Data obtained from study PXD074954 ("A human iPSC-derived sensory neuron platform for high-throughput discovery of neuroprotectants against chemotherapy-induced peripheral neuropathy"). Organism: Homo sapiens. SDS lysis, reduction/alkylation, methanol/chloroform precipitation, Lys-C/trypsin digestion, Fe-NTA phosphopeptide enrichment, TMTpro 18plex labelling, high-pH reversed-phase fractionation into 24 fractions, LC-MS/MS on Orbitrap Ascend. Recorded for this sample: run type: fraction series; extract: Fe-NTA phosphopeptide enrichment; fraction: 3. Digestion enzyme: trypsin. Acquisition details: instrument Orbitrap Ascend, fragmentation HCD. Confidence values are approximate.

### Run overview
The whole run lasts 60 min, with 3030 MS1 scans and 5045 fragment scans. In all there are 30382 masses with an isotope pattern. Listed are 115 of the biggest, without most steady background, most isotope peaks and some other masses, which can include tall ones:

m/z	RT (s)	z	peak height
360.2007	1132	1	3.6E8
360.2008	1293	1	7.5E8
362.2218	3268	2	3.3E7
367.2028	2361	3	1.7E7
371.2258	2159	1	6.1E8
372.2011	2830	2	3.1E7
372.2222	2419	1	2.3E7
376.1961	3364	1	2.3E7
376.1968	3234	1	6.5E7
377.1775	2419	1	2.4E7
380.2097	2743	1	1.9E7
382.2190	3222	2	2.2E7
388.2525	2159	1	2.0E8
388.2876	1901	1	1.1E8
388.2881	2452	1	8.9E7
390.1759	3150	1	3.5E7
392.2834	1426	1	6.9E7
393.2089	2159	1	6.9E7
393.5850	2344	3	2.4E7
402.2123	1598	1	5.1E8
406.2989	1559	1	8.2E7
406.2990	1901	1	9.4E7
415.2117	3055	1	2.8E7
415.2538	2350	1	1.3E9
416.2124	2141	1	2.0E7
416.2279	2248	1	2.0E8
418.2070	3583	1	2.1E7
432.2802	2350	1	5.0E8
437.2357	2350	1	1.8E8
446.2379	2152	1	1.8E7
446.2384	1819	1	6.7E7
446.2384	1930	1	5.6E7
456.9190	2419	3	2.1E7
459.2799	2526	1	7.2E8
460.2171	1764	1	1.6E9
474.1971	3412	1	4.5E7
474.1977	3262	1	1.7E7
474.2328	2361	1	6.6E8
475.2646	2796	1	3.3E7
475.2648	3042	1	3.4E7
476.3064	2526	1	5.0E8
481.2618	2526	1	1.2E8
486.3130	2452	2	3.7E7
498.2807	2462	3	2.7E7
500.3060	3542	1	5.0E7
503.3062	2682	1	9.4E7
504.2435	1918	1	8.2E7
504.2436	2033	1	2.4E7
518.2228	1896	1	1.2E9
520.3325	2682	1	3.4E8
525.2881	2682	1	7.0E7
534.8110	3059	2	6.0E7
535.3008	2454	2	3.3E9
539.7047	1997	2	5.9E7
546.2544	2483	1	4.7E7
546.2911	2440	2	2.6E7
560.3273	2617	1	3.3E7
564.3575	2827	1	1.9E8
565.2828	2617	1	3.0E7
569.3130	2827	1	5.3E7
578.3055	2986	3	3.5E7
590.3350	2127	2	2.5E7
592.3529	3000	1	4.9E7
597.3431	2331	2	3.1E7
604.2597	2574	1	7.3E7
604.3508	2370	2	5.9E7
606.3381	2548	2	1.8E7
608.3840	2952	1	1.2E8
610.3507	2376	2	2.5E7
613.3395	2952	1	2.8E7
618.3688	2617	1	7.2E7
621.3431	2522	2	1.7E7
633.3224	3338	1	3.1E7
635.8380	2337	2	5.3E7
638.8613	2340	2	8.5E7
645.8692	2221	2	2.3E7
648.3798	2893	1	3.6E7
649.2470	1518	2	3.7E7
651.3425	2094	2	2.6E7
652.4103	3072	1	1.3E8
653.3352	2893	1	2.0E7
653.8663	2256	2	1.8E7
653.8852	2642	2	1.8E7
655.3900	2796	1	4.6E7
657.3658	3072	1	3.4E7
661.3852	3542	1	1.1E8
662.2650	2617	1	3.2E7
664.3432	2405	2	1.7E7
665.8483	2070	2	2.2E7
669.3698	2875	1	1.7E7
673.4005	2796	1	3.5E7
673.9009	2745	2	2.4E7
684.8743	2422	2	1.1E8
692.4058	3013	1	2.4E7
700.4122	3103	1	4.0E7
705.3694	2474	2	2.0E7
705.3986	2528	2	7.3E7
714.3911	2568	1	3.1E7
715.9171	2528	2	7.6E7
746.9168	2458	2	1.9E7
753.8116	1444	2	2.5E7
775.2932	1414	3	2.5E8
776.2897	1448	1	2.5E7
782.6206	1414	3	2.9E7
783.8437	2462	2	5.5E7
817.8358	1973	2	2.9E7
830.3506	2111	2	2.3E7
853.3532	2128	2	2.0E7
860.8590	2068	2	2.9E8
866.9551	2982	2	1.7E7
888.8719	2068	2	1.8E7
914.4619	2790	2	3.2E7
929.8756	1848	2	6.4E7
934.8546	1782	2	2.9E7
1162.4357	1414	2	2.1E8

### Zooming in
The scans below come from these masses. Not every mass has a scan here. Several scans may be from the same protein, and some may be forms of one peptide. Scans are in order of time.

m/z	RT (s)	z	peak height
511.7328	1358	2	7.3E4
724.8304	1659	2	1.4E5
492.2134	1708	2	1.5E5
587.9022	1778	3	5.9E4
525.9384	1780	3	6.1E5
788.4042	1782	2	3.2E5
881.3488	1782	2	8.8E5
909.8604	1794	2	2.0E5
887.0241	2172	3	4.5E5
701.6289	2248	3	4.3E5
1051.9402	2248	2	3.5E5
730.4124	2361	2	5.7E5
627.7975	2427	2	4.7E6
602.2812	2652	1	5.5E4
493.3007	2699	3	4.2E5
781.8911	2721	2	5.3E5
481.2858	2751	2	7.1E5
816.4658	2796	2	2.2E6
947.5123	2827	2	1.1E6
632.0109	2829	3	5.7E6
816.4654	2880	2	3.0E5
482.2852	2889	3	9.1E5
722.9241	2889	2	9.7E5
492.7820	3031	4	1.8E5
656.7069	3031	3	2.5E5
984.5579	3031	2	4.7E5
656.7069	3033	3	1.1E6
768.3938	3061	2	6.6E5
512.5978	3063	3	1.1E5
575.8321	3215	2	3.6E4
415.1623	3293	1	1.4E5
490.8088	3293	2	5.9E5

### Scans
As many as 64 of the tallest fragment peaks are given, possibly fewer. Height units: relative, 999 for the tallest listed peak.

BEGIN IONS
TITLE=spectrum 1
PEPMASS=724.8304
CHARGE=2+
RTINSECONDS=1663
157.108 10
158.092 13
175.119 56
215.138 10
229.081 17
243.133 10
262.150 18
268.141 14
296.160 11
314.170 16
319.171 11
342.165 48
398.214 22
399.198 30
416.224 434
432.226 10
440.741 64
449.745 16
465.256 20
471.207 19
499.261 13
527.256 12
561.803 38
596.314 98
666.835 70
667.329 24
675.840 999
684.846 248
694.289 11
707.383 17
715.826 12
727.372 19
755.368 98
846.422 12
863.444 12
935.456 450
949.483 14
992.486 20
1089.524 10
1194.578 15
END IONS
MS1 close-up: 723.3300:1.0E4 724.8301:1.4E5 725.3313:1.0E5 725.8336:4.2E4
Rank 1: [Acetyl]-GEIEQRPT[Phospho]PGSR
Estimated probability: 99%
Source protein: FERM, ARHGEF and pleckstrin domain-containing protein 1 (FARP1, Q9Y4F1)
Ions assigned:
ion	m/z
parent-H3PO4++	675.840
b(8)-H3PO4	935.456
y(4)	416.224
y(6)-H3PO4	596.314
b(6)	755.368
y(8)-H3PO4++	440.741
y(1)	175.119
b(3)	342.165
y(10)-H3PO4++	561.803
y(4)-NH3	399.198
y(4)-H2O	398.214
b(4)	471.207
a(6)	727.372
y(2)	262.150
b(2)	229.081
a(3)	314.170
y(1)-NH3	158.092
y(5)-H3PO4	499.261
parent-H2O++	715.826
y(3)	319.171
y(6)	694.289
y(1)-H2O	157.108
b(10)-H3PO4	1089.524
internal-EI	243.133
internal-EI-CO	215.138

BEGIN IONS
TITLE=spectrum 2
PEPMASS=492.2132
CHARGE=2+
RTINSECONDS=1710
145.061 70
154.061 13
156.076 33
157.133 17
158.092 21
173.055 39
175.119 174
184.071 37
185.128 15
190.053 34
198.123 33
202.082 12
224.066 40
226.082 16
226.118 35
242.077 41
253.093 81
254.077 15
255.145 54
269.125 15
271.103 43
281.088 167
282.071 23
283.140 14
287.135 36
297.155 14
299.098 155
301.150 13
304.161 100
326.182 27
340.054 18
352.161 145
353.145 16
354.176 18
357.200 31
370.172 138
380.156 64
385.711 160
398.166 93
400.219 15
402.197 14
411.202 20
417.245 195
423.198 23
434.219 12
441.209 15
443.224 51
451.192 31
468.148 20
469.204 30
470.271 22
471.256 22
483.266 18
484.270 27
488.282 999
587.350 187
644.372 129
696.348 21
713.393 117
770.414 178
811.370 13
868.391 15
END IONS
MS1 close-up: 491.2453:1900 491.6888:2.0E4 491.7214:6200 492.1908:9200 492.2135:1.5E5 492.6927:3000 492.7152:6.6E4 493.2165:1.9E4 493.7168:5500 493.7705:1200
Rank 1: no reliable match

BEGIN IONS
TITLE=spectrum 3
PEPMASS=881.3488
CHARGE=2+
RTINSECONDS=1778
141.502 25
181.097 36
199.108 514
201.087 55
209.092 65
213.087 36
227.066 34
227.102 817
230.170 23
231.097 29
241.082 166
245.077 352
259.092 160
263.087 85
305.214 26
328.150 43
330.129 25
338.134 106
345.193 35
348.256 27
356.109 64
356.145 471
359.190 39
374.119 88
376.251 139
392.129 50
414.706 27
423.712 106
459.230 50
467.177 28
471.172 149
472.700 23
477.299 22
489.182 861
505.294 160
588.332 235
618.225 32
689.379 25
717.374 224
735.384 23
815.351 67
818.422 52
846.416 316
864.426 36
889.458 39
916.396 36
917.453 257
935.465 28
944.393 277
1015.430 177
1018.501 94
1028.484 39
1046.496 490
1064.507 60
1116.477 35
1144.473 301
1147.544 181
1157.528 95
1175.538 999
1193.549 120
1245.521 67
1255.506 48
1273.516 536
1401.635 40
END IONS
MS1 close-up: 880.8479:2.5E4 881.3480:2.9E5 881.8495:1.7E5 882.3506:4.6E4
Rank 1: [TMTpro]-AET[Phospho]EEAEEPEED
Estimated probability: 99%
Source protein: Microtubule-associated protein 1B (MAP1B, P46821)
Ions assigned:
ion	m/z
b(8)-H3PO4	1175.538
y(4)	489.182
internal-EP	227.102
b(8)	1273.516
internal-EP-CO	199.108
b(7)-H3PO4	1046.496
internal-EEP	356.145
y(2)-H2O	245.077
b(5)-H3PO4	846.416
b(7)	1144.473
b(5)	944.393
b(6)-H3PO4	917.453
b(3)-H3PO4	588.332
b(4)-H3PO4	717.374
b(6)	1015.430
internal-EE-H2O	241.082
internal-EE	259.092
b(2)	505.294
y(4)-H2O	471.172
b(1)	376.251
internal-EEP-H2O	338.134
y(3)-H2O	374.119
y(2)	263.087
a(8)	1245.521
b(4)	815.351
internal-EP-H2O	209.092
internal-EA	201.087
y(3)	392.129
b(8)-H2O	1255.506
b(10)-H3PO4	1401.635
a(5)	916.396
a(7)	1116.477
y(5)	618.225
internal-EE-CO	231.097
a(1)	348.256
cleaved tag	305.214
internal-EEA	330.129
a(2)	477.299

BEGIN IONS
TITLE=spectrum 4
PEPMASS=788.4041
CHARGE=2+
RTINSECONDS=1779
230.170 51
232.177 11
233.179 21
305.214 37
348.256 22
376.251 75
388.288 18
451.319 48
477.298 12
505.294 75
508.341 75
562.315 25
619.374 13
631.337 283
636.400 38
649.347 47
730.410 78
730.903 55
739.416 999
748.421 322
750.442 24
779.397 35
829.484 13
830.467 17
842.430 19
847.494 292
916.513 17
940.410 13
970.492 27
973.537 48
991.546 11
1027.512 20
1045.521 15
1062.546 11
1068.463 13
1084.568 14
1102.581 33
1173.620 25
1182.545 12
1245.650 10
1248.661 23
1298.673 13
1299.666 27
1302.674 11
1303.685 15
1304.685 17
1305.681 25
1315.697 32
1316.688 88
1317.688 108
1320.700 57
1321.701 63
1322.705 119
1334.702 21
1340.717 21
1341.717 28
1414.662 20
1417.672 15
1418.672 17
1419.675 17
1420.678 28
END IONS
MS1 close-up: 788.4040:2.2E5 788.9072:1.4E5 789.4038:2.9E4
Rank 1: [TMTpro]-AEGS[Phospho]PNQGK[TMTpro]
Estimated probability: 99%
Source protein: Ribosome-binding protein 1 (RRBP1, Q9P2E9)
Ions assigned:
ion	m/z
parent-H3PO4++	739.416
y(5)	847.494
b(4)-H3PO4	631.337
b(1)	376.251
y(2)	508.341
b(2)	505.294
y(7)-H3PO4	973.537
y(1)	451.319
y(3)	636.400
cleaved tag	305.214
parent-H2O++	779.397
y(8)-H3PO4	1102.581
b(7)-H3PO4	970.492
b(3)	562.315
y(4)	750.442
a(1)	348.256
b(8)-H3PO4	1027.512
b(6)-H3PO4	842.430
y(6)-H3PO4	916.513
y(5)-NH3	830.467
b(7)	1068.463
y(3)-NH3	619.374
b(6)	940.410
y(8)-H2O	1182.545
a(2)	477.298

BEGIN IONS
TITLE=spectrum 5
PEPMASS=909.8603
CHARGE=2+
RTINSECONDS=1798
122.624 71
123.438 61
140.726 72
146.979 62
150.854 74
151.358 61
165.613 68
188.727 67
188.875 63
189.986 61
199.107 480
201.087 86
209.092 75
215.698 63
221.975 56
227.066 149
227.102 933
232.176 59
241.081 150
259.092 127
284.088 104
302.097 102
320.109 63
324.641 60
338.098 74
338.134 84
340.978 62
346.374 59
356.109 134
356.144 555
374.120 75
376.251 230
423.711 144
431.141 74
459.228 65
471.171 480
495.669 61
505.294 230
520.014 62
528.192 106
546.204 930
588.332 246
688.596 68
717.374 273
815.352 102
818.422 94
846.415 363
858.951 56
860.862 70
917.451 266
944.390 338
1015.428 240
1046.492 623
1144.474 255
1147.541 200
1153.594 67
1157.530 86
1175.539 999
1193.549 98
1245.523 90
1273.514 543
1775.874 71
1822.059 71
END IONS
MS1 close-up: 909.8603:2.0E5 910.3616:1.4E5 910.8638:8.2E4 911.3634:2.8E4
Compared with scan 3, the neutral mass is about 57.02 Da heavier. Recurring here: scan 3's b(1), b(2), b(4), b(5), b(6), b(7) and b(8). Shifted by that mass: scan 3's y(2) to 320.109 (y(3) here), y(4) to 546.204 (y(5) here).
Rank 1: [TMTpro]-AET[Phospho]EEAEEPEEDG
Estimated probability: 99%
Source protein: Microtubule-associated protein 1B (MAP1B, P46821)
Ions assigned:
ion	m/z
b(8)-H3PO4	1175.539
internal-EP	227.102
y(5)	546.204
b(7)-H3PO4	1046.492
internal-EEP	356.144
b(8)	1273.514
internal-PEED	471.171
internal-EP-CO	199.107
b(5)-H3PO4	846.415
b(5)	944.390
b(4)-H3PO4	717.374
b(6)-H3PO4	917.451
b(7)	1144.474
b(3)-H3PO4	588.332
b(6)	1015.428
b(1)	376.251
b(2)	505.294
internal-EE-H2O	241.081
internal-EED-H2O	356.109
internal-EE	259.092
y(5)-H2O	528.192
y(3)-H2O	302.097
b(4)	815.352
a(8)	1245.523
internal-EA	201.087
internal-EEP-H2O	338.134
internal-EED	374.120
internal-EP-H2O	209.092
y(4)-H2O	431.141
y(3)	320.109

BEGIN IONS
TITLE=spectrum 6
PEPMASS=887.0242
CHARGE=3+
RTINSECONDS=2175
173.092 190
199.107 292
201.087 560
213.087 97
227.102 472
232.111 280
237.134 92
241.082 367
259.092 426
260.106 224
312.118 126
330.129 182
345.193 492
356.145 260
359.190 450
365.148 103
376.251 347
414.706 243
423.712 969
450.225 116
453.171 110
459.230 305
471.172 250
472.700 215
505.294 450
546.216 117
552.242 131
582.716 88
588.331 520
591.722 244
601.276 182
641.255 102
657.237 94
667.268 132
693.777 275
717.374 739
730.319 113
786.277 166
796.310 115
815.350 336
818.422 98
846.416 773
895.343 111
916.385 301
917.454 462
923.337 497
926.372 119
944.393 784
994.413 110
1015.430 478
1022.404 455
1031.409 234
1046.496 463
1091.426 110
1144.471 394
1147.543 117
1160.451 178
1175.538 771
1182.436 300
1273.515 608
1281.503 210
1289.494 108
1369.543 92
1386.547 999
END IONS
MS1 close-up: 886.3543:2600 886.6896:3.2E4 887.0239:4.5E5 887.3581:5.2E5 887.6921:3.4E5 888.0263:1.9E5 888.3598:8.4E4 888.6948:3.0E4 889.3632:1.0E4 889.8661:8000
Relative to scan 5, the neutral mass is about 840.34 Da heavier. The peaks in common include scan 5's b(1), b(2), b(4), b(5), b(6), b(7) and b(8). Shifted by that mass: scan 5's y(3) to 1160.451 (y(10) here), y(5) to 1386.547 (y(12) here).
Rank 1: [TMTpro]-AET[Phospho]EEAEEPEEDGEEHVC[Carbamidomethyl]VS
Estimated probability: 99%
Source protein: Microtubule-associated protein 1B (MAP1B, P46821)
Ions assigned:
ion	m/z
y(12)	1386.547
b(5)	944.393
b(5)-H3PO4	846.416
b(8)-H3PO4	1175.538
b(4)-H3PO4	717.374
b(8)	1273.515
internal-EA	201.087
b(3)-H3PO4	588.331
b(6)	1015.430
internal-EP	227.102
b(7)-H3PO4	1046.496
b(6)-H3PO4	917.454
b(2)	505.294
internal-EE	259.092
b(7)	1144.471
internal-EE-H2O	241.082
b(1)	376.251
b(4)	815.350
y(8)	916.385
internal-EP-CO	199.107
internal-VC[Carbamidomethyl]-CO	232.111
y(12)++	693.777
internal-EEP	356.145
internal-PEED	471.172
y(9)	1031.409
internal-VC[Carbamidomethyl]	260.106
internal-EA-CO	173.092
internal-EEA	330.129
y(5)	601.276
y(10)	1160.451
internal-EEA-H2O	312.118
y(6)	730.319
internal-GEEH	453.171
y(11)	1289.494
y(3)	365.148
internal-PEEDGE	657.237
internal-HV	237.134

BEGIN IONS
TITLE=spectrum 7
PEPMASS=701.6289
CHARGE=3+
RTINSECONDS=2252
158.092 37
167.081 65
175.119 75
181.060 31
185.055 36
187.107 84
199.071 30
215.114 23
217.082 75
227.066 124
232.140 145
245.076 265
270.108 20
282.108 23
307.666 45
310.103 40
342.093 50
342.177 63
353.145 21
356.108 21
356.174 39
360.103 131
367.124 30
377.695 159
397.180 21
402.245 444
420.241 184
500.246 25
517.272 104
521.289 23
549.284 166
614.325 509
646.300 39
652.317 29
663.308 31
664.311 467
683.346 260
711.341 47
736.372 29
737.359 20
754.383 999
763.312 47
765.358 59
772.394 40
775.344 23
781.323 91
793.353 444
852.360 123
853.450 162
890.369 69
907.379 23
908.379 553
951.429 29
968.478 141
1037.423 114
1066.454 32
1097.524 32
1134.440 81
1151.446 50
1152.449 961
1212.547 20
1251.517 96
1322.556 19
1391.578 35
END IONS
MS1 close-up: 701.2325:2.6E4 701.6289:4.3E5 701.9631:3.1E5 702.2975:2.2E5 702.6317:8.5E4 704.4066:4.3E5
Rank 1: [TMTpro]-DEDEDEDVAS[Phospho]PDGLGR
Estimated probability: 99%
Source protein: Zinc finger and BTB domain-containing protein 7A (ZBTB7A, O95365)
Ions assigned:
ion	m/z
y(8)-H3PO4	754.383
b(7)	1152.449
b(5)	908.379
y(6)	614.325
b(3)	664.311
y(4)	402.245
b(4)	793.353
internal-ED	245.076
y(7)-H3PO4	683.346
b(1)	420.241
b(2)	549.284
y(9)-H3PO4	853.450
y(8)-H3PO4++	377.695
y(2)	232.140
y(10)-H3PO4	968.478
internal-DED	360.103
internal-ED-H2O	227.066
y(8)	852.360
b(6)	1037.423
y(5)	517.272
b(8)	1251.517
y(7)	781.323
b(7)-H2O	1134.440
y(1)	175.119
internal-ED-CO	217.082
b(5)-H2O	890.369
y(7)-H3PO4++	342.177
a(4)	765.358
internal-DED-H2O	342.093
y(7)-H2O	763.312
y(6)++	307.666
b(3)-H2O	646.300
y(1)-NH3	158.092
b(10)-H3PO4	1391.578
y(10)	1066.454
y(11)-H3PO4	1097.524
y(9)	951.429
y(5)-NH3	500.246
y(2)-NH3	215.114
a(2)	521.289
b(4)-H2O	775.344
internal-PDG	270.108
y(12)-H3PO4	1212.547
b(9)	1322.556

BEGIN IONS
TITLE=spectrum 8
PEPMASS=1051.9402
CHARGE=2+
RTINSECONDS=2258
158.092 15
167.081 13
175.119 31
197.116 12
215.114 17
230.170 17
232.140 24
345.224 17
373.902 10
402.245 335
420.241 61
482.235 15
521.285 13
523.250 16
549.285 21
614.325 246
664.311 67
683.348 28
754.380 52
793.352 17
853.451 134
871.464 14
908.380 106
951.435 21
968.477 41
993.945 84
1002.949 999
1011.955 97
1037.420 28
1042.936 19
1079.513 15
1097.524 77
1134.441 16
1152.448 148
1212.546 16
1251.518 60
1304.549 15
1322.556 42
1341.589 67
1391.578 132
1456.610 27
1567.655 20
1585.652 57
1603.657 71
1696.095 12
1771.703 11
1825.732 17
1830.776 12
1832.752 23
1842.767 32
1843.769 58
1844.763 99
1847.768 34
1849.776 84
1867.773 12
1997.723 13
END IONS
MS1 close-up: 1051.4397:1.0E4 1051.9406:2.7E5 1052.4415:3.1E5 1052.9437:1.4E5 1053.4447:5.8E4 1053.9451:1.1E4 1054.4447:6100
The same neutral mass as scan 7, at another charge and at about the same time. The peaks in common include scan 7's b(7), b(8), b(9), y(1), y(2), y(4), y(6) and y(9).
Rank 1: [TMTpro]-DEDEDEDVAS[Phospho]PDGLGR
Estimated probability: 99%
Source protein: Zinc finger and BTB domain-containing protein 7A (ZBTB7A, O95365)
Ions assigned:
ion	m/z
parent-H3PO4++	1002.949
y(4)	402.245
y(6)	614.325
b(7)	1152.448
y(9)-H3PO4	853.451
b(10)-H3PO4	1391.578
b(5)	908.380
y(11)-H3PO4	1097.524
b(12)-H3PO4	1603.657
y(13)-H3PO4	1341.589
b(3)	664.311
b(1)	420.241
b(8)	1251.518
y(15)-H3PO4	1585.652
y(8)-H3PO4	754.380
b(9)	1322.556
y(10)-H3PO4	968.477
y(1)	175.119
y(7)-H3PO4	683.348
b(6)	1037.420
y(14)-H3PO4	1456.610
y(2)	232.140
b(2)	549.285
y(9)	951.435
parent-H2O++	1042.936
y(2)-NH3	215.114
y(3)	345.224
b(4)	793.352
y(12)-H3PO4	1212.546
b(7)-H2O	1134.441
y(1)-NH3	158.092
b(9)-H2O	1304.549
a(2)	521.285
b(15)-H3PO4	1830.776

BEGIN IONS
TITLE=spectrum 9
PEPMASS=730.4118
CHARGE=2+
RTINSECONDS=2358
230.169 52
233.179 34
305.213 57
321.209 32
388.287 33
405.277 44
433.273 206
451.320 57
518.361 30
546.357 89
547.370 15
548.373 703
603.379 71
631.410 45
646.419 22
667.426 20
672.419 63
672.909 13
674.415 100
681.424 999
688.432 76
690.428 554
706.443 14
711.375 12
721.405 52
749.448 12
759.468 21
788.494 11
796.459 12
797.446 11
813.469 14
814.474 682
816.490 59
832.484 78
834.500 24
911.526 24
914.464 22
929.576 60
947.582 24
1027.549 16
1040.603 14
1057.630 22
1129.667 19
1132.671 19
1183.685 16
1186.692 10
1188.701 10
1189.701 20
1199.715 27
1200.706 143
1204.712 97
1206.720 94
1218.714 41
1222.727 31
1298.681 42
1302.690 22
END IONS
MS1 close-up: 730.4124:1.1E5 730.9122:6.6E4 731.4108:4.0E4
Rank 1: [TMTpro]-QLGAGT[Phospho]PK[TMTpro]
Estimated probability: 99%
Source protein: SEC14-like protein 2 (SEC14L2, O76054)
Ions assigned:
ion	m/z
parent-H3PO4++	681.424
y(2)	548.373
b(6)-H3PO4	814.474
b(1)	433.273
b(4)	674.415
b(2)	546.357
y(4)-H3PO4	688.432
b(3)	603.379
y(7)-H3PO4	929.576
y(6)-H3PO4	816.490
y(1)	451.320
cleaved tag	305.213
parent-H2O++	721.405
y(3)-H3PO4	631.410
a(1)	405.277
a(2)	518.361
b(7)-H3PO4	911.526
a(4)	646.419
y(6)	914.464
y(5)-H3PO4	759.468
y(7)	1027.549
y(3)-H2O	711.375

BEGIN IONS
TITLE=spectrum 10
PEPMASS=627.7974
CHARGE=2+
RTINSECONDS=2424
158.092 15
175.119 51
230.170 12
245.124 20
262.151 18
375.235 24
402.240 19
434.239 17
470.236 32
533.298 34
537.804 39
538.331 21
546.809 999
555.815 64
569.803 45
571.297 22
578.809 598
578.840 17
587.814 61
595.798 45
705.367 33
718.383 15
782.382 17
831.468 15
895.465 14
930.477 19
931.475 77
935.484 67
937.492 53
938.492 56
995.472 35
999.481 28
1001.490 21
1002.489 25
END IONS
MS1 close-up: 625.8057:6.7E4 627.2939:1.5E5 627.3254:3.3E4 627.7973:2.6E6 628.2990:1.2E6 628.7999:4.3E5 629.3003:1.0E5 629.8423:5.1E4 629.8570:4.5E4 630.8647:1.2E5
Rank 1: [TMTpro]-M[Oxidation]GFGS[Phospho]ISR
Estimated probability: 99%
Source protein: Kazrin (KAZN, Q674X7)
Ions assigned:
ion	m/z
parent-H3PO4++	578.809
y(1)	175.119
parent-CH4SO++	595.798
y(7)-H3PO4	705.367
y(3)	375.235
y(2)-NH3	245.124
y(2)	262.151
b(5)-H3PO4	782.382
y(1)-NH3	158.092
b(6)-H3PO4	895.465

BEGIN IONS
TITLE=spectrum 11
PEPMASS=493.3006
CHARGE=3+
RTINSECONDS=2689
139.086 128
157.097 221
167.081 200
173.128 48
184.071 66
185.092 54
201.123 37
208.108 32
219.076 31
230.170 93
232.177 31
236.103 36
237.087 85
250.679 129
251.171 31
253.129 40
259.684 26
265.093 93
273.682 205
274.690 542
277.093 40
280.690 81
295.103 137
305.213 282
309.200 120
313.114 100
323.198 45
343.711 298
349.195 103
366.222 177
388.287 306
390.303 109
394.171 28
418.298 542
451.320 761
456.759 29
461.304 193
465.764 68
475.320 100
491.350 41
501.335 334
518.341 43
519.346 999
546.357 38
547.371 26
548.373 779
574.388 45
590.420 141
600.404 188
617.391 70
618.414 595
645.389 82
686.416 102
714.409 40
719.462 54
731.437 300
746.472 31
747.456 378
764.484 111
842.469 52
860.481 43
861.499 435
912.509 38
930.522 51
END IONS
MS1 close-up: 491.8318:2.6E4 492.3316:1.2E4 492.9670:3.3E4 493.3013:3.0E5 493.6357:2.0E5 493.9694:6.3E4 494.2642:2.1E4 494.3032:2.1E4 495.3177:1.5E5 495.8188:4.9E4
Rank 1: [TMTpro]-LPSGSPSPK[TMTpro]
Estimated probability: 25%
Source protein: Ubiquitin carboxyl-terminal hydrolase 36 (USP36, Q9P275), if the peptide is right
Ions assigned:
ion	m/z
y(2)	548.373
y(1)	451.320
y(2)++	274.690
b(1)	418.298
cleaved tag	305.213
y(3)-H2O++	309.200
a(1)	390.303
y(3)-H2O	617.391
b(7)	930.522
a(3)	574.388
b(7)-H2O	912.509

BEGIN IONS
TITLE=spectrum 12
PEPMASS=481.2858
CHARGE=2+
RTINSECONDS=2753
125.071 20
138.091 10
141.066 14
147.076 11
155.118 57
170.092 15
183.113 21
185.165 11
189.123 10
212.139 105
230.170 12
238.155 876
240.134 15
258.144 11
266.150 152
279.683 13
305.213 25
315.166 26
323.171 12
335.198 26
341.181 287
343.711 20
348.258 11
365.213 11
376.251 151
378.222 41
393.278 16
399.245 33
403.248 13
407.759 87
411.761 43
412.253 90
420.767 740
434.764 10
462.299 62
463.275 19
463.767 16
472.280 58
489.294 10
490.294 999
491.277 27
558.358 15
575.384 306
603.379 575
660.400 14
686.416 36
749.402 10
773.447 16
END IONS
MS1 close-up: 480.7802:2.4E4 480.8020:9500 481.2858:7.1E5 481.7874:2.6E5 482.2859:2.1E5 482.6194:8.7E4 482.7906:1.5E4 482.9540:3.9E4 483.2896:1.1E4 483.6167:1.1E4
Rank 1: [TMTpro]-ANITS[Dehydrated]LG
Estimated probability: 50%
Alternative assignments: [TMTpro]-ANIT[Dehydrated]SLG, 35%
The fragments leave the site open.
Source protein: Dihydropyrimidinase-related protein 2 (DPYSL2, Q16555)
Ions assigned for the first candidate:
ion	m/z
b(2)	490.294
b(3)	603.379
a(3)	575.384
y(4)-H2O	341.181
b(1)	376.251
a(2)	462.299
y(5)	472.280
internal-S[Dehydrated]L-CO	155.118
b(4)-H2O	686.416
cleaved tag	305.213
internal-S[Dehydrated]L	183.113
b(5)	773.447
y(3)-H2O	240.134
a(1)	348.258
y(3)	258.144
y(2)	189.123

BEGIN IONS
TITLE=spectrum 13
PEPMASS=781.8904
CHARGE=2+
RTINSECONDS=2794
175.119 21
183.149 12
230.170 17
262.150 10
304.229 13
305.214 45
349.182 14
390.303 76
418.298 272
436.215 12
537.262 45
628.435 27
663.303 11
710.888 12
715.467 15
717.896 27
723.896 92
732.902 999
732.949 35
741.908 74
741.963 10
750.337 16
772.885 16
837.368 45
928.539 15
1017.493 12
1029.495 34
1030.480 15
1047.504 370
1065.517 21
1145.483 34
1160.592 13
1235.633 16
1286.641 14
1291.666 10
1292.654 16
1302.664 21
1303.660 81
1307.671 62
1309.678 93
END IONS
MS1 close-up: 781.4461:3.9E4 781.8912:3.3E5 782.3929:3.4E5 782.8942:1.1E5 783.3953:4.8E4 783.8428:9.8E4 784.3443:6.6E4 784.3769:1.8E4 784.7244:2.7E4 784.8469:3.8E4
Rank 1: [TMTpro]-LPISSGS[Phospho]TSSSR
Estimated probability: 75%
Alternative assignments: [TMTpro]-LPISS[Phospho]GSTSSSR, 25%
The fragments leave the site open.
Source protein: Adhesion G-protein coupled receptor G1 (ADGRG1, Q9Y653)
Ions assigned for the first candidate:
ion	m/z
parent-H3PO4++	732.902
y(11)-H3PO4	1047.504
b(1)	418.298
a(1)	390.303
y(5)	537.262
y(9)-H3PO4	837.368
cleaved tag	305.214
y(11)	1145.483
b(3)	628.435
y(1)	175.119
y(8)-H3PO4	750.337
parent-H2O++	772.885
b(7)-H3PO4	928.539
b(4)	715.467
y(3)	349.182
y(4)	436.215
y(7)-H3PO4	663.303
y(2)	262.150

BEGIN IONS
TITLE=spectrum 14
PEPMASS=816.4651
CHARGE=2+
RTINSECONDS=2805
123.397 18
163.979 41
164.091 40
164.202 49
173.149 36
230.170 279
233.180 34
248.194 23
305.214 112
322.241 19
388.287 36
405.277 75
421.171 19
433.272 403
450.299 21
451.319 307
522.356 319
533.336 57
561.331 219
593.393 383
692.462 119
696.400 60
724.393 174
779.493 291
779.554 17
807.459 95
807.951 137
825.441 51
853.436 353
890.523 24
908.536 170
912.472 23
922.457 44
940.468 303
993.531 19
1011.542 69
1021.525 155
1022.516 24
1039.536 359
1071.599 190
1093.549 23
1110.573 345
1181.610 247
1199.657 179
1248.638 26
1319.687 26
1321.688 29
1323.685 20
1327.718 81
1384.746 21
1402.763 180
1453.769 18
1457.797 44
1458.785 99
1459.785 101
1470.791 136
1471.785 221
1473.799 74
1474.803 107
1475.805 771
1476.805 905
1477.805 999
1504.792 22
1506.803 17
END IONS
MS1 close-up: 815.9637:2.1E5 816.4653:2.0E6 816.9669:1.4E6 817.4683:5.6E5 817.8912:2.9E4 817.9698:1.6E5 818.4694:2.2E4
Rank 1: [TMTpro]-QQYESVAAK[TMTpro]
Estimated probability: 99%
Source protein: Vimentin (VIM, P08670)
Ions assigned:
ion	m/z
b(1)	433.272
y(3)	593.393
b(6)	1039.536
b(4)	853.436
b(7)	1110.573
y(2)	522.356
y(1)	451.319
b(5)	940.468
y(5)	779.493
b(8)	1181.610
b(2)	561.331
y(7)	1071.599
y(8)	1199.657
b(3)	724.393
y(6)	908.536
b(6)-H2O	1021.525
parent-NH3++	807.951
y(4)	692.462
cleaved tag	305.214
parent-H2O++	807.459
a(1)	405.277
a(6)	1011.542
a(3)	696.400
a(2)	533.336
a(4)	825.441
b(5)-H2O	922.457
b(6)-NH3	1022.516
y(6)-H2O	890.523
b(7)-NH3	1093.549
a(5)	912.472
internal-QYE	421.171

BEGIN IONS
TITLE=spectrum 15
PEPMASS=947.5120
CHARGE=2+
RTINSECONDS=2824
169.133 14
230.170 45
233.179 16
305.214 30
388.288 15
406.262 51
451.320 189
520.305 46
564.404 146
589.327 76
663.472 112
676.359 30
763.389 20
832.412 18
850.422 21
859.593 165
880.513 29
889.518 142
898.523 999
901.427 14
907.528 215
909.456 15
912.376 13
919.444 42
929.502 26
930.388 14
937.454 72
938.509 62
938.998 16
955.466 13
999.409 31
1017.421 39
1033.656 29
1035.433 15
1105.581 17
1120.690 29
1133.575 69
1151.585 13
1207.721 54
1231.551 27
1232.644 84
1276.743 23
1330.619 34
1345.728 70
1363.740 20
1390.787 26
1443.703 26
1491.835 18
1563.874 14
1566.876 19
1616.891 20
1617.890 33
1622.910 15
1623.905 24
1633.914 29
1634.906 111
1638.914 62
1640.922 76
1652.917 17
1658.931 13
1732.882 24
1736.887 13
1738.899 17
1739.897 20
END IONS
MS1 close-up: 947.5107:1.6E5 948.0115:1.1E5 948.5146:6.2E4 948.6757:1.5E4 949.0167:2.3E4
Rank 1: [TMTpro]-TNS[Phospho]SSSSPVVLK[TMTpro]
Estimated probability: 98%
Source protein: BRCA2-interacting transcriptional repressor EMSY (EMSY, Q7Z589)
Ions assigned:
ion	m/z
parent-H3PO4++	898.523
y(1)	451.320
y(5)	859.593
y(2)	564.404
y(3)	663.472
b(10)-H3PO4	1232.644
b(3)-H3PO4	589.327
b(7)-H3PO4	937.454
b(11)-H3PO4	1345.728
b(9)-H3PO4	1133.575
parent-H2O++	938.509
y(9)	1207.721
b(1)	406.262
b(2)	520.305
b(7)-H2O	1017.421
b(10)	1330.619
cleaved tag	305.214
b(4)-H3PO4	676.359
y(7)	1033.656
y(8)	1120.690
b(9)	1231.551
y(11)-H3PO4	1390.787
b(11)	1443.703
y(10)-H3PO4	1276.743
b(6)-H3PO4	850.422
b(5)-H3PO4	763.389
parent-NH3++	938.998
b(7)	1035.433
b(6)-H2O	930.388

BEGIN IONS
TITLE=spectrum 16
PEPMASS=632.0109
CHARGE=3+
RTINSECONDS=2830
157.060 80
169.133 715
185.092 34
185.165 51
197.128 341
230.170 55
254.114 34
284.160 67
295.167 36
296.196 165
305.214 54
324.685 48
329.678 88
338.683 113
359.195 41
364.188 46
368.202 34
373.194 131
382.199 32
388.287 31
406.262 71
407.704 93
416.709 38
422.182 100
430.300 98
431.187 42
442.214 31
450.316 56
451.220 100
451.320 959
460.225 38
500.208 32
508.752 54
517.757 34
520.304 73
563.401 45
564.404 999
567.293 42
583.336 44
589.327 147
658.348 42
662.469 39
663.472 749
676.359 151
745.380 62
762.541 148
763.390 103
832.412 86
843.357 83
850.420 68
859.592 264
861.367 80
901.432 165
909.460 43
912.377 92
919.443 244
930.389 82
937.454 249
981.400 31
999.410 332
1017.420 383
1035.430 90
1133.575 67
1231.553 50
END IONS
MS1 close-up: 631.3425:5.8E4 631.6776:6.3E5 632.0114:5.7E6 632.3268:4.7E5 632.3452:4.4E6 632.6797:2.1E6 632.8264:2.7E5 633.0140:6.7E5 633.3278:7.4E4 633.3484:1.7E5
Same neutral mass as scan 15, in a different charge state and at about the same time. Recurring here: that scan's b(1), b(2), b(7), b(9), y(1), y(2), y(3) and y(5).
Rank 1: [TMTpro]-TNS[Phospho]SSSSPVVLK[TMTpro]
Estimated probability: 95%
Source protein: BRCA2-interacting transcriptional repressor EMSY (EMSY, Q7Z589)
Ions assigned:
ion	m/z
y(2)	564.404
y(1)	451.320
y(3)	663.472
internal-PV-CO	169.133
b(7)-H2O	1017.420
internal-PV	197.128
y(5)	859.592
b(7)-H3PO4	937.454
internal-PVV	296.196
b(4)-H3PO4	676.359
y(4)	762.541
b(3)-H3PO4	589.327
b(5)-H3PO4	763.390
y(5)++	430.300
b(7)	1035.430
b(5)-H2O	843.357
b(6)-H2O	930.389
b(5)	861.367
b(2)	520.304
b(1)	406.262
b(6)-H3PO4	850.420
internal-SPV	284.160
b(9)-H3PO4	1133.575
cleaved tag	305.214
b(9)	1231.553
internal-SP	185.092

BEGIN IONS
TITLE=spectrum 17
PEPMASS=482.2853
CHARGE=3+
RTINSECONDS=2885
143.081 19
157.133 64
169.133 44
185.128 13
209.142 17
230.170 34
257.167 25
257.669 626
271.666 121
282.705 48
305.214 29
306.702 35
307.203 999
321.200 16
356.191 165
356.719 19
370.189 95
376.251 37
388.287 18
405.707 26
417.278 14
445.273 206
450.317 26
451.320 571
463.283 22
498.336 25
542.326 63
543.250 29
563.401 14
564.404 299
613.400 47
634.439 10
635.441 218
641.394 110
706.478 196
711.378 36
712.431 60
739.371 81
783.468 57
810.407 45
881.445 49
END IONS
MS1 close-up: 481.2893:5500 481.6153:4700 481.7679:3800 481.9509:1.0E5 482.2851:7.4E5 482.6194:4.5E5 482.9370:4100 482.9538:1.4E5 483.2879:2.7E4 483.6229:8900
Rank 1: [TMTpro]-AS[Phospho]PVAALK[TMTpro]
Estimated probability: 99%
Source protein: Trinucleotide repeat-containing gene 18 protein (TNRC18, O15417)
Ions assigned:
ion	m/z
y(1)	451.320
y(2)	564.404
y(3)	635.441
b(2)-H3PO4	445.273
y(4)	706.478
b(4)-H3PO4	641.394
b(4)	739.371
internal-AL-CO	157.133
b(3)-H3PO4	542.326
b(5)-H3PO4	712.431
b(6)-H3PO4	783.468
b(6)	881.445
y(2)++	282.705
b(5)	810.407
b(1)	376.251
a(4)	711.378
b(2)	543.250
cleaved tag	305.214
internal-AA	143.081
internal-AL	185.128

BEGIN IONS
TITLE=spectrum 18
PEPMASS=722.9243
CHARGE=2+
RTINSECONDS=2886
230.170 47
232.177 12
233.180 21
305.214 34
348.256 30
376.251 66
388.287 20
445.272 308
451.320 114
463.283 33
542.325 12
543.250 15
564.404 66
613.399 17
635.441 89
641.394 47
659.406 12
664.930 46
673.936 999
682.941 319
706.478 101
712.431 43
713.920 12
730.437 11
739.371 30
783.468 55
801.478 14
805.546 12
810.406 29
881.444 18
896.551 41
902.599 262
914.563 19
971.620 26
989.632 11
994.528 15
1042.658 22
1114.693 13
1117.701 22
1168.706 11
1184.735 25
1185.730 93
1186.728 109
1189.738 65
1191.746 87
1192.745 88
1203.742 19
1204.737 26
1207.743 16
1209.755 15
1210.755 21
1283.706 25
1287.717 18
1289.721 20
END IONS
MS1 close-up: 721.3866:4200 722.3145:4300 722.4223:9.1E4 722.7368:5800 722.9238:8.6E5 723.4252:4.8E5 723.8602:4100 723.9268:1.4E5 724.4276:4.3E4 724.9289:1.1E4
Same neutral mass as scan 17, in a different charge state and at about the same time. Recurring here: that scan's b(2), b(4), b(5), b(6), y(1), y(2), y(3) and y(4).
Rank 1: [TMTpro]-AS[Phospho]PVAALK[TMTpro]
Estimated probability: 99%
Source protein: Trinucleotide repeat-containing gene 18 protein (TNRC18, O15417)
Ions assigned:
ion	m/z
parent-H3PO4++	673.936
b(2)-H3PO4	445.272
y(6)	902.599
y(1)	451.320
y(4)	706.478
y(3)	635.441
y(2)	564.404
b(1)	376.251
b(6)-H3PO4	783.468
b(4)-H3PO4	641.394
b(5)-H3PO4	712.431
b(7)-H3PO4	896.551
cleaved tag	305.214
b(4)	739.371
a(1)	348.256
b(5)	810.406
y(7)-H3PO4	971.620
b(6)	881.444
b(7)	994.528
b(2)	543.250
parent-H2O++	713.920
b(3)-H3PO4	542.325
y(5)	805.546

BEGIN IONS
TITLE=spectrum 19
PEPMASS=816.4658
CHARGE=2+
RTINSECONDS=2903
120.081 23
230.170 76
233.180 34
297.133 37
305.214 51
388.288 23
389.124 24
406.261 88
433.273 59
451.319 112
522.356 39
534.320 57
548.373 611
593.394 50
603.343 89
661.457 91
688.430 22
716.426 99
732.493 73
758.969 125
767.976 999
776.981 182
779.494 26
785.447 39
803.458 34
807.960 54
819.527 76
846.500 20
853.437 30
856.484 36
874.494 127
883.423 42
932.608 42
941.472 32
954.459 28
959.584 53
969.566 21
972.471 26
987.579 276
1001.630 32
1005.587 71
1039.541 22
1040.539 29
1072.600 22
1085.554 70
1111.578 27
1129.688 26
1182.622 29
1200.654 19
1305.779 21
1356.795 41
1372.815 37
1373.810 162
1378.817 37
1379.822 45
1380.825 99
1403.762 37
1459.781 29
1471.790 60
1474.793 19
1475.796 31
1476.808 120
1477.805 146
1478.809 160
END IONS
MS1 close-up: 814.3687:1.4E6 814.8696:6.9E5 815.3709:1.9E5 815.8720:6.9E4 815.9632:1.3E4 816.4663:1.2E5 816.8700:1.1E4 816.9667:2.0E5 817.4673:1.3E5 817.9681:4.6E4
Same precursor as scan 14, but 2 min later. Recurring here: that scan's b(1), b(4), b(6), y(1), y(2), y(3) and y(5).
Rank 1: [TMTpro]-QQYESVAAK[TMTpro]
Estimated probability: 75%
Source protein: Vimentin (VIM, P08670), if the peptide is right
Ions assigned:
ion	m/z
y(1)	451.319
b(1)	433.273
parent-NH3++	807.960
cleaved tag	305.214
y(3)	593.394
y(2)	522.356
b(4)	853.437
y(8)-NH3	1182.622
y(5)	779.494
b(6)	1039.541

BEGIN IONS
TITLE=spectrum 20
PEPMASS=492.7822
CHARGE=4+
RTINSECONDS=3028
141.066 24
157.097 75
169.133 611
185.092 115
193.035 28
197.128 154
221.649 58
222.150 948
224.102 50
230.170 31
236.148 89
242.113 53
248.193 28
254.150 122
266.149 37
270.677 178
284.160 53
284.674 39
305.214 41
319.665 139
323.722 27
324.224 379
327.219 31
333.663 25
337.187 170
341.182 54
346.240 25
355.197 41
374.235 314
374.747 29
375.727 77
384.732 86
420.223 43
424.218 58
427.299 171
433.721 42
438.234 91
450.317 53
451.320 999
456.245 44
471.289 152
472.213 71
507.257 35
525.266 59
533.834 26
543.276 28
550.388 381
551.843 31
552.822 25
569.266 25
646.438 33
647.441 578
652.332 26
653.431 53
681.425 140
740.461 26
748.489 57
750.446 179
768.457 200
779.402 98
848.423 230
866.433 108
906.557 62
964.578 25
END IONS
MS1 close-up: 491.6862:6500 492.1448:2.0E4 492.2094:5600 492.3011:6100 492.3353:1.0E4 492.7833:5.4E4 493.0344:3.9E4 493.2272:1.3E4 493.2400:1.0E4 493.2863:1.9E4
Rank 1: [TMTpro]-S[Phospho]PPLSPVGTTPVK[TMTpro]
Estimated probability: 99%
Source protein: Ashwin (C2orf49, Q9BVC5)
Ions assigned:
ion	m/z
y(1)	451.320
internal-PV-CO	169.133
y(3)	647.441
y(2)	550.388
y(3)++	324.224
b(5)-H2O	848.423
b(5)-H3PO4	768.457
internal-PV	197.128
b(2)-H3PO4	471.289
b(4)-H3PO4	681.425
internal-PVG	254.150
internal-SP	185.092
b(5)	866.433
b(4)	779.402
internal-VG	157.097
b(1)	472.213
y(6)	906.557
y(4)	748.489
internal-SPVG	341.182
internal-SPV	284.160
internal-PVGTT	456.245
internal-PVGT	355.197
cleaved tag	305.214
internal-SPV-H2O	266.149
y(8)++	551.843
y(4)++	374.747
b(2)	569.266
b(7)-H3PO4	964.578

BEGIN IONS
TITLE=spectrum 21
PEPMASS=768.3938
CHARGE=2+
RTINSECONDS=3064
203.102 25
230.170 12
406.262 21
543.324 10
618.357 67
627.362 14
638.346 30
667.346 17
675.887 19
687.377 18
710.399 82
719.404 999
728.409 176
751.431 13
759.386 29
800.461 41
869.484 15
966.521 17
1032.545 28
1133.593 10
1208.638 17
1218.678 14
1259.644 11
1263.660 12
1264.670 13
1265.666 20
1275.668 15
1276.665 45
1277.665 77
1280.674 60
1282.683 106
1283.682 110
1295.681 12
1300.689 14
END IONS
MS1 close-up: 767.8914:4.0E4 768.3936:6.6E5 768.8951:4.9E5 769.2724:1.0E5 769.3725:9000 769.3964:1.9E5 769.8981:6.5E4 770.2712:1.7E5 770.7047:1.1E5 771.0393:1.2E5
Rank 1: [TMTpro]-TYS[Phospho]LGSALRPS
Estimated probability: 99%
Source protein: Vimentin (VIM, P08670)
Ions assigned:
ion	m/z
parent-H3PO4++	719.404
b(9)-H3PO4++	618.357
y(8)	800.461
b(3)-H3PO4	638.346
parent-H2O++	759.386
y(10)-H3PO4	1032.545
y(2)	203.102
b(1)	406.262
y(7)	687.377
b(9)++	667.346
b(7)-H3PO4	966.521
y(9)-H3PO4	869.484
b(4)-H3PO4	751.431
y(5)	543.324

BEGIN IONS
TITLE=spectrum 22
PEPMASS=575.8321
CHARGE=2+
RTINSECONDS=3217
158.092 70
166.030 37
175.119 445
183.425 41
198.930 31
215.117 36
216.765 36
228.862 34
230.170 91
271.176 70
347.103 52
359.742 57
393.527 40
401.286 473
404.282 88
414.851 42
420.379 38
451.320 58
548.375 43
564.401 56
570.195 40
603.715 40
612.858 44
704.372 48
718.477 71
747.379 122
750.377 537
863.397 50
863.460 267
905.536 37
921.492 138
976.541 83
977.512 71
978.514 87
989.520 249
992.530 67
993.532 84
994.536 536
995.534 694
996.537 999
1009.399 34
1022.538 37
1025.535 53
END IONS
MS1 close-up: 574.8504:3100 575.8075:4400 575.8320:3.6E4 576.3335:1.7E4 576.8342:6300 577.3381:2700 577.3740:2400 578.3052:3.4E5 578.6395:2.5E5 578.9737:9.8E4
Rank 1: unassigned

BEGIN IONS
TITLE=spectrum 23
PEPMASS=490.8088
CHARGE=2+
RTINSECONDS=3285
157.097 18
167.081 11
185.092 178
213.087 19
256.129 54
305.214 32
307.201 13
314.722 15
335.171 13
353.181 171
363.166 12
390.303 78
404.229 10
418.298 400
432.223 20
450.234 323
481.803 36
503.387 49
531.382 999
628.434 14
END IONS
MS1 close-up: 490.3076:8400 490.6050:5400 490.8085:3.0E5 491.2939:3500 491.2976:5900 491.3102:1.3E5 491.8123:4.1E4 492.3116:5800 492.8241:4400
Rank 1: [TMTpro]-LLPPAS[Dehydrated]P
Estimated probability: 30%
Alternative assignments: [TMTpro]-LIPPAS[Dehydrated]P, 30%; [TMTpro]-ILPPAS[Dehydrated]P, 30%
These differ only by I and L, which have the same mass.
Source protein: Telomere length regulation protein TEL2 homolog (TELO2, Q9Y4R8) (or a close relative)
Ions assigned for the first candidate:
ion	m/z
b(2)	531.382
b(1)	418.298
y(5)	450.234
y(2)	185.092
y(4)	353.181
a(1)	390.303
y(3)	256.129
a(2)	503.387
parent-H2O++	481.803
cleaved tag	305.214
y(5)-H2O	432.223
b(3)	628.434
y(4)-H2O	335.171
y(2)-H2O	167.081

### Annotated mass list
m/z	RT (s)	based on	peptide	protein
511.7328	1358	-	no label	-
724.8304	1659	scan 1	[Acetyl]-GEIEQRPT[Phospho]PGSR	FARP1
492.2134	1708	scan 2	no label	-
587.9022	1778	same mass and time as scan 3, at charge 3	[TMTpro]-AET[Phospho]EEAEEPEED	MAP1B
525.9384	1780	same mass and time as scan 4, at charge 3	[TMTpro]-AEGS[Phospho]PNQGK[TMTpro]	RRBP1
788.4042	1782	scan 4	[TMTpro]-AEGS[Phospho]PNQGK[TMTpro]	RRBP1
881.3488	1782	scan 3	[TMTpro]-AET[Phospho]EEAEEPEED	MAP1B
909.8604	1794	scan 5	[TMTpro]-AET[Phospho]EEAEEPEEDG	MAP1B
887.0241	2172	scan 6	[TMTpro]-AET[Phospho]EEAEEPEEDGEEHVC[Carbamidomethyl]VS	MAP1B
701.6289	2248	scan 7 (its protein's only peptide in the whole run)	[TMTpro]-DEDEDEDVAS[Phospho]PDGLGR	ZBTB7A (rests on one peptide)
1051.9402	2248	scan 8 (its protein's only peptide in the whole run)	[TMTpro]-DEDEDEDVAS[Phospho]PDGLGR	ZBTB7A (rests on one peptide)
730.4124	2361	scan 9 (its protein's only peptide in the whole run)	[TMTpro]-QLGAGT[Phospho]PK[TMTpro]	SEC14L2 (rests on one peptide)
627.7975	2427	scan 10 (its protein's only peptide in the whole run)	[TMTpro]-M[Oxidation]GFGS[Phospho]ISR	KAZN (rests on one peptide)
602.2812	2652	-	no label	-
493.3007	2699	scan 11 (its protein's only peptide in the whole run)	[TMTpro]-LPSGSPSPK[TMTpro] (only a guess)	USP36, if the peptide is right (rests on one peptide)
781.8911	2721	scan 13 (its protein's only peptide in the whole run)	[TMTpro]-LPISSGS[Phospho]TSSSR (site uncertain)	ADGRG1 (rests on one peptide)
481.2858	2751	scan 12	[TMTpro]-ANITS[Dehydrated]LG (site uncertain)	DPYSL2
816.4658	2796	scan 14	[TMTpro]-QQYESVAAK[TMTpro]	VIM
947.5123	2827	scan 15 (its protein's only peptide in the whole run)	[TMTpro]-TNS[Phospho]SSSSPVVLK[TMTpro]	EMSY (rests on one peptide)
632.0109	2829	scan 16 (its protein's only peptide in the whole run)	[TMTpro]-TNS[Phospho]SSSSPVVLK[TMTpro]	EMSY (rests on one peptide)
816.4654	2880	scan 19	[TMTpro]-QQYESVAAK[TMTpro] (uncertain)	VIM, if the peptide is right
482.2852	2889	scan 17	[TMTpro]-AS[Phospho]PVAALK[TMTpro]	TNRC18
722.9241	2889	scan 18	[TMTpro]-AS[Phospho]PVAALK[TMTpro]	TNRC18
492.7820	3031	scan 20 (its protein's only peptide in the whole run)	[TMTpro]-S[Phospho]PPLSPVGTTPVK[TMTpro]	C2orf49 (rests on one peptide)
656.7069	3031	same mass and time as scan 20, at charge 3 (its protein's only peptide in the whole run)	[TMTpro]-S[Phospho]PPLSPVGTTPVK[TMTpro]	C2orf49 (rests on one peptide)
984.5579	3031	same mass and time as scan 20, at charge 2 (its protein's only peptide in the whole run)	[TMTpro]-S[Phospho]PPLSPVGTTPVK[TMTpro]	C2orf49 (rests on one peptide)
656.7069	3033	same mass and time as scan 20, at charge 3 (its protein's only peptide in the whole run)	[TMTpro]-S[Phospho]PPLSPVGTTPVK[TMTpro]	C2orf49 (rests on one peptide)
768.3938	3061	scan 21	[TMTpro]-TYS[Phospho]LGSALRPS	VIM
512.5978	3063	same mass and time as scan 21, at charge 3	[TMTpro]-TYS[Phospho]LGSALRPS	VIM
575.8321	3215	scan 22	no label	-
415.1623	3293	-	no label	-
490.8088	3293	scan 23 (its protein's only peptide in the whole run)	[TMTpro]-LLPPAS[Dehydrated]P (I or L uncertain)	TELO2 (or a close relative) (rests on one peptide)

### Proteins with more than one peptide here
- Scans 3, 5 and 6: 3 peptides of Microtubule-associated protein 1B (MAP1B, P46821). These scans cover residues 946-965 of its 2468 residues.
- Scans 14 and 21: 2 peptides of Vimentin (VIM, P08670). These scans cover residues 37-47 and 274-282 of its 466 residues. Scan 19 may belong here too.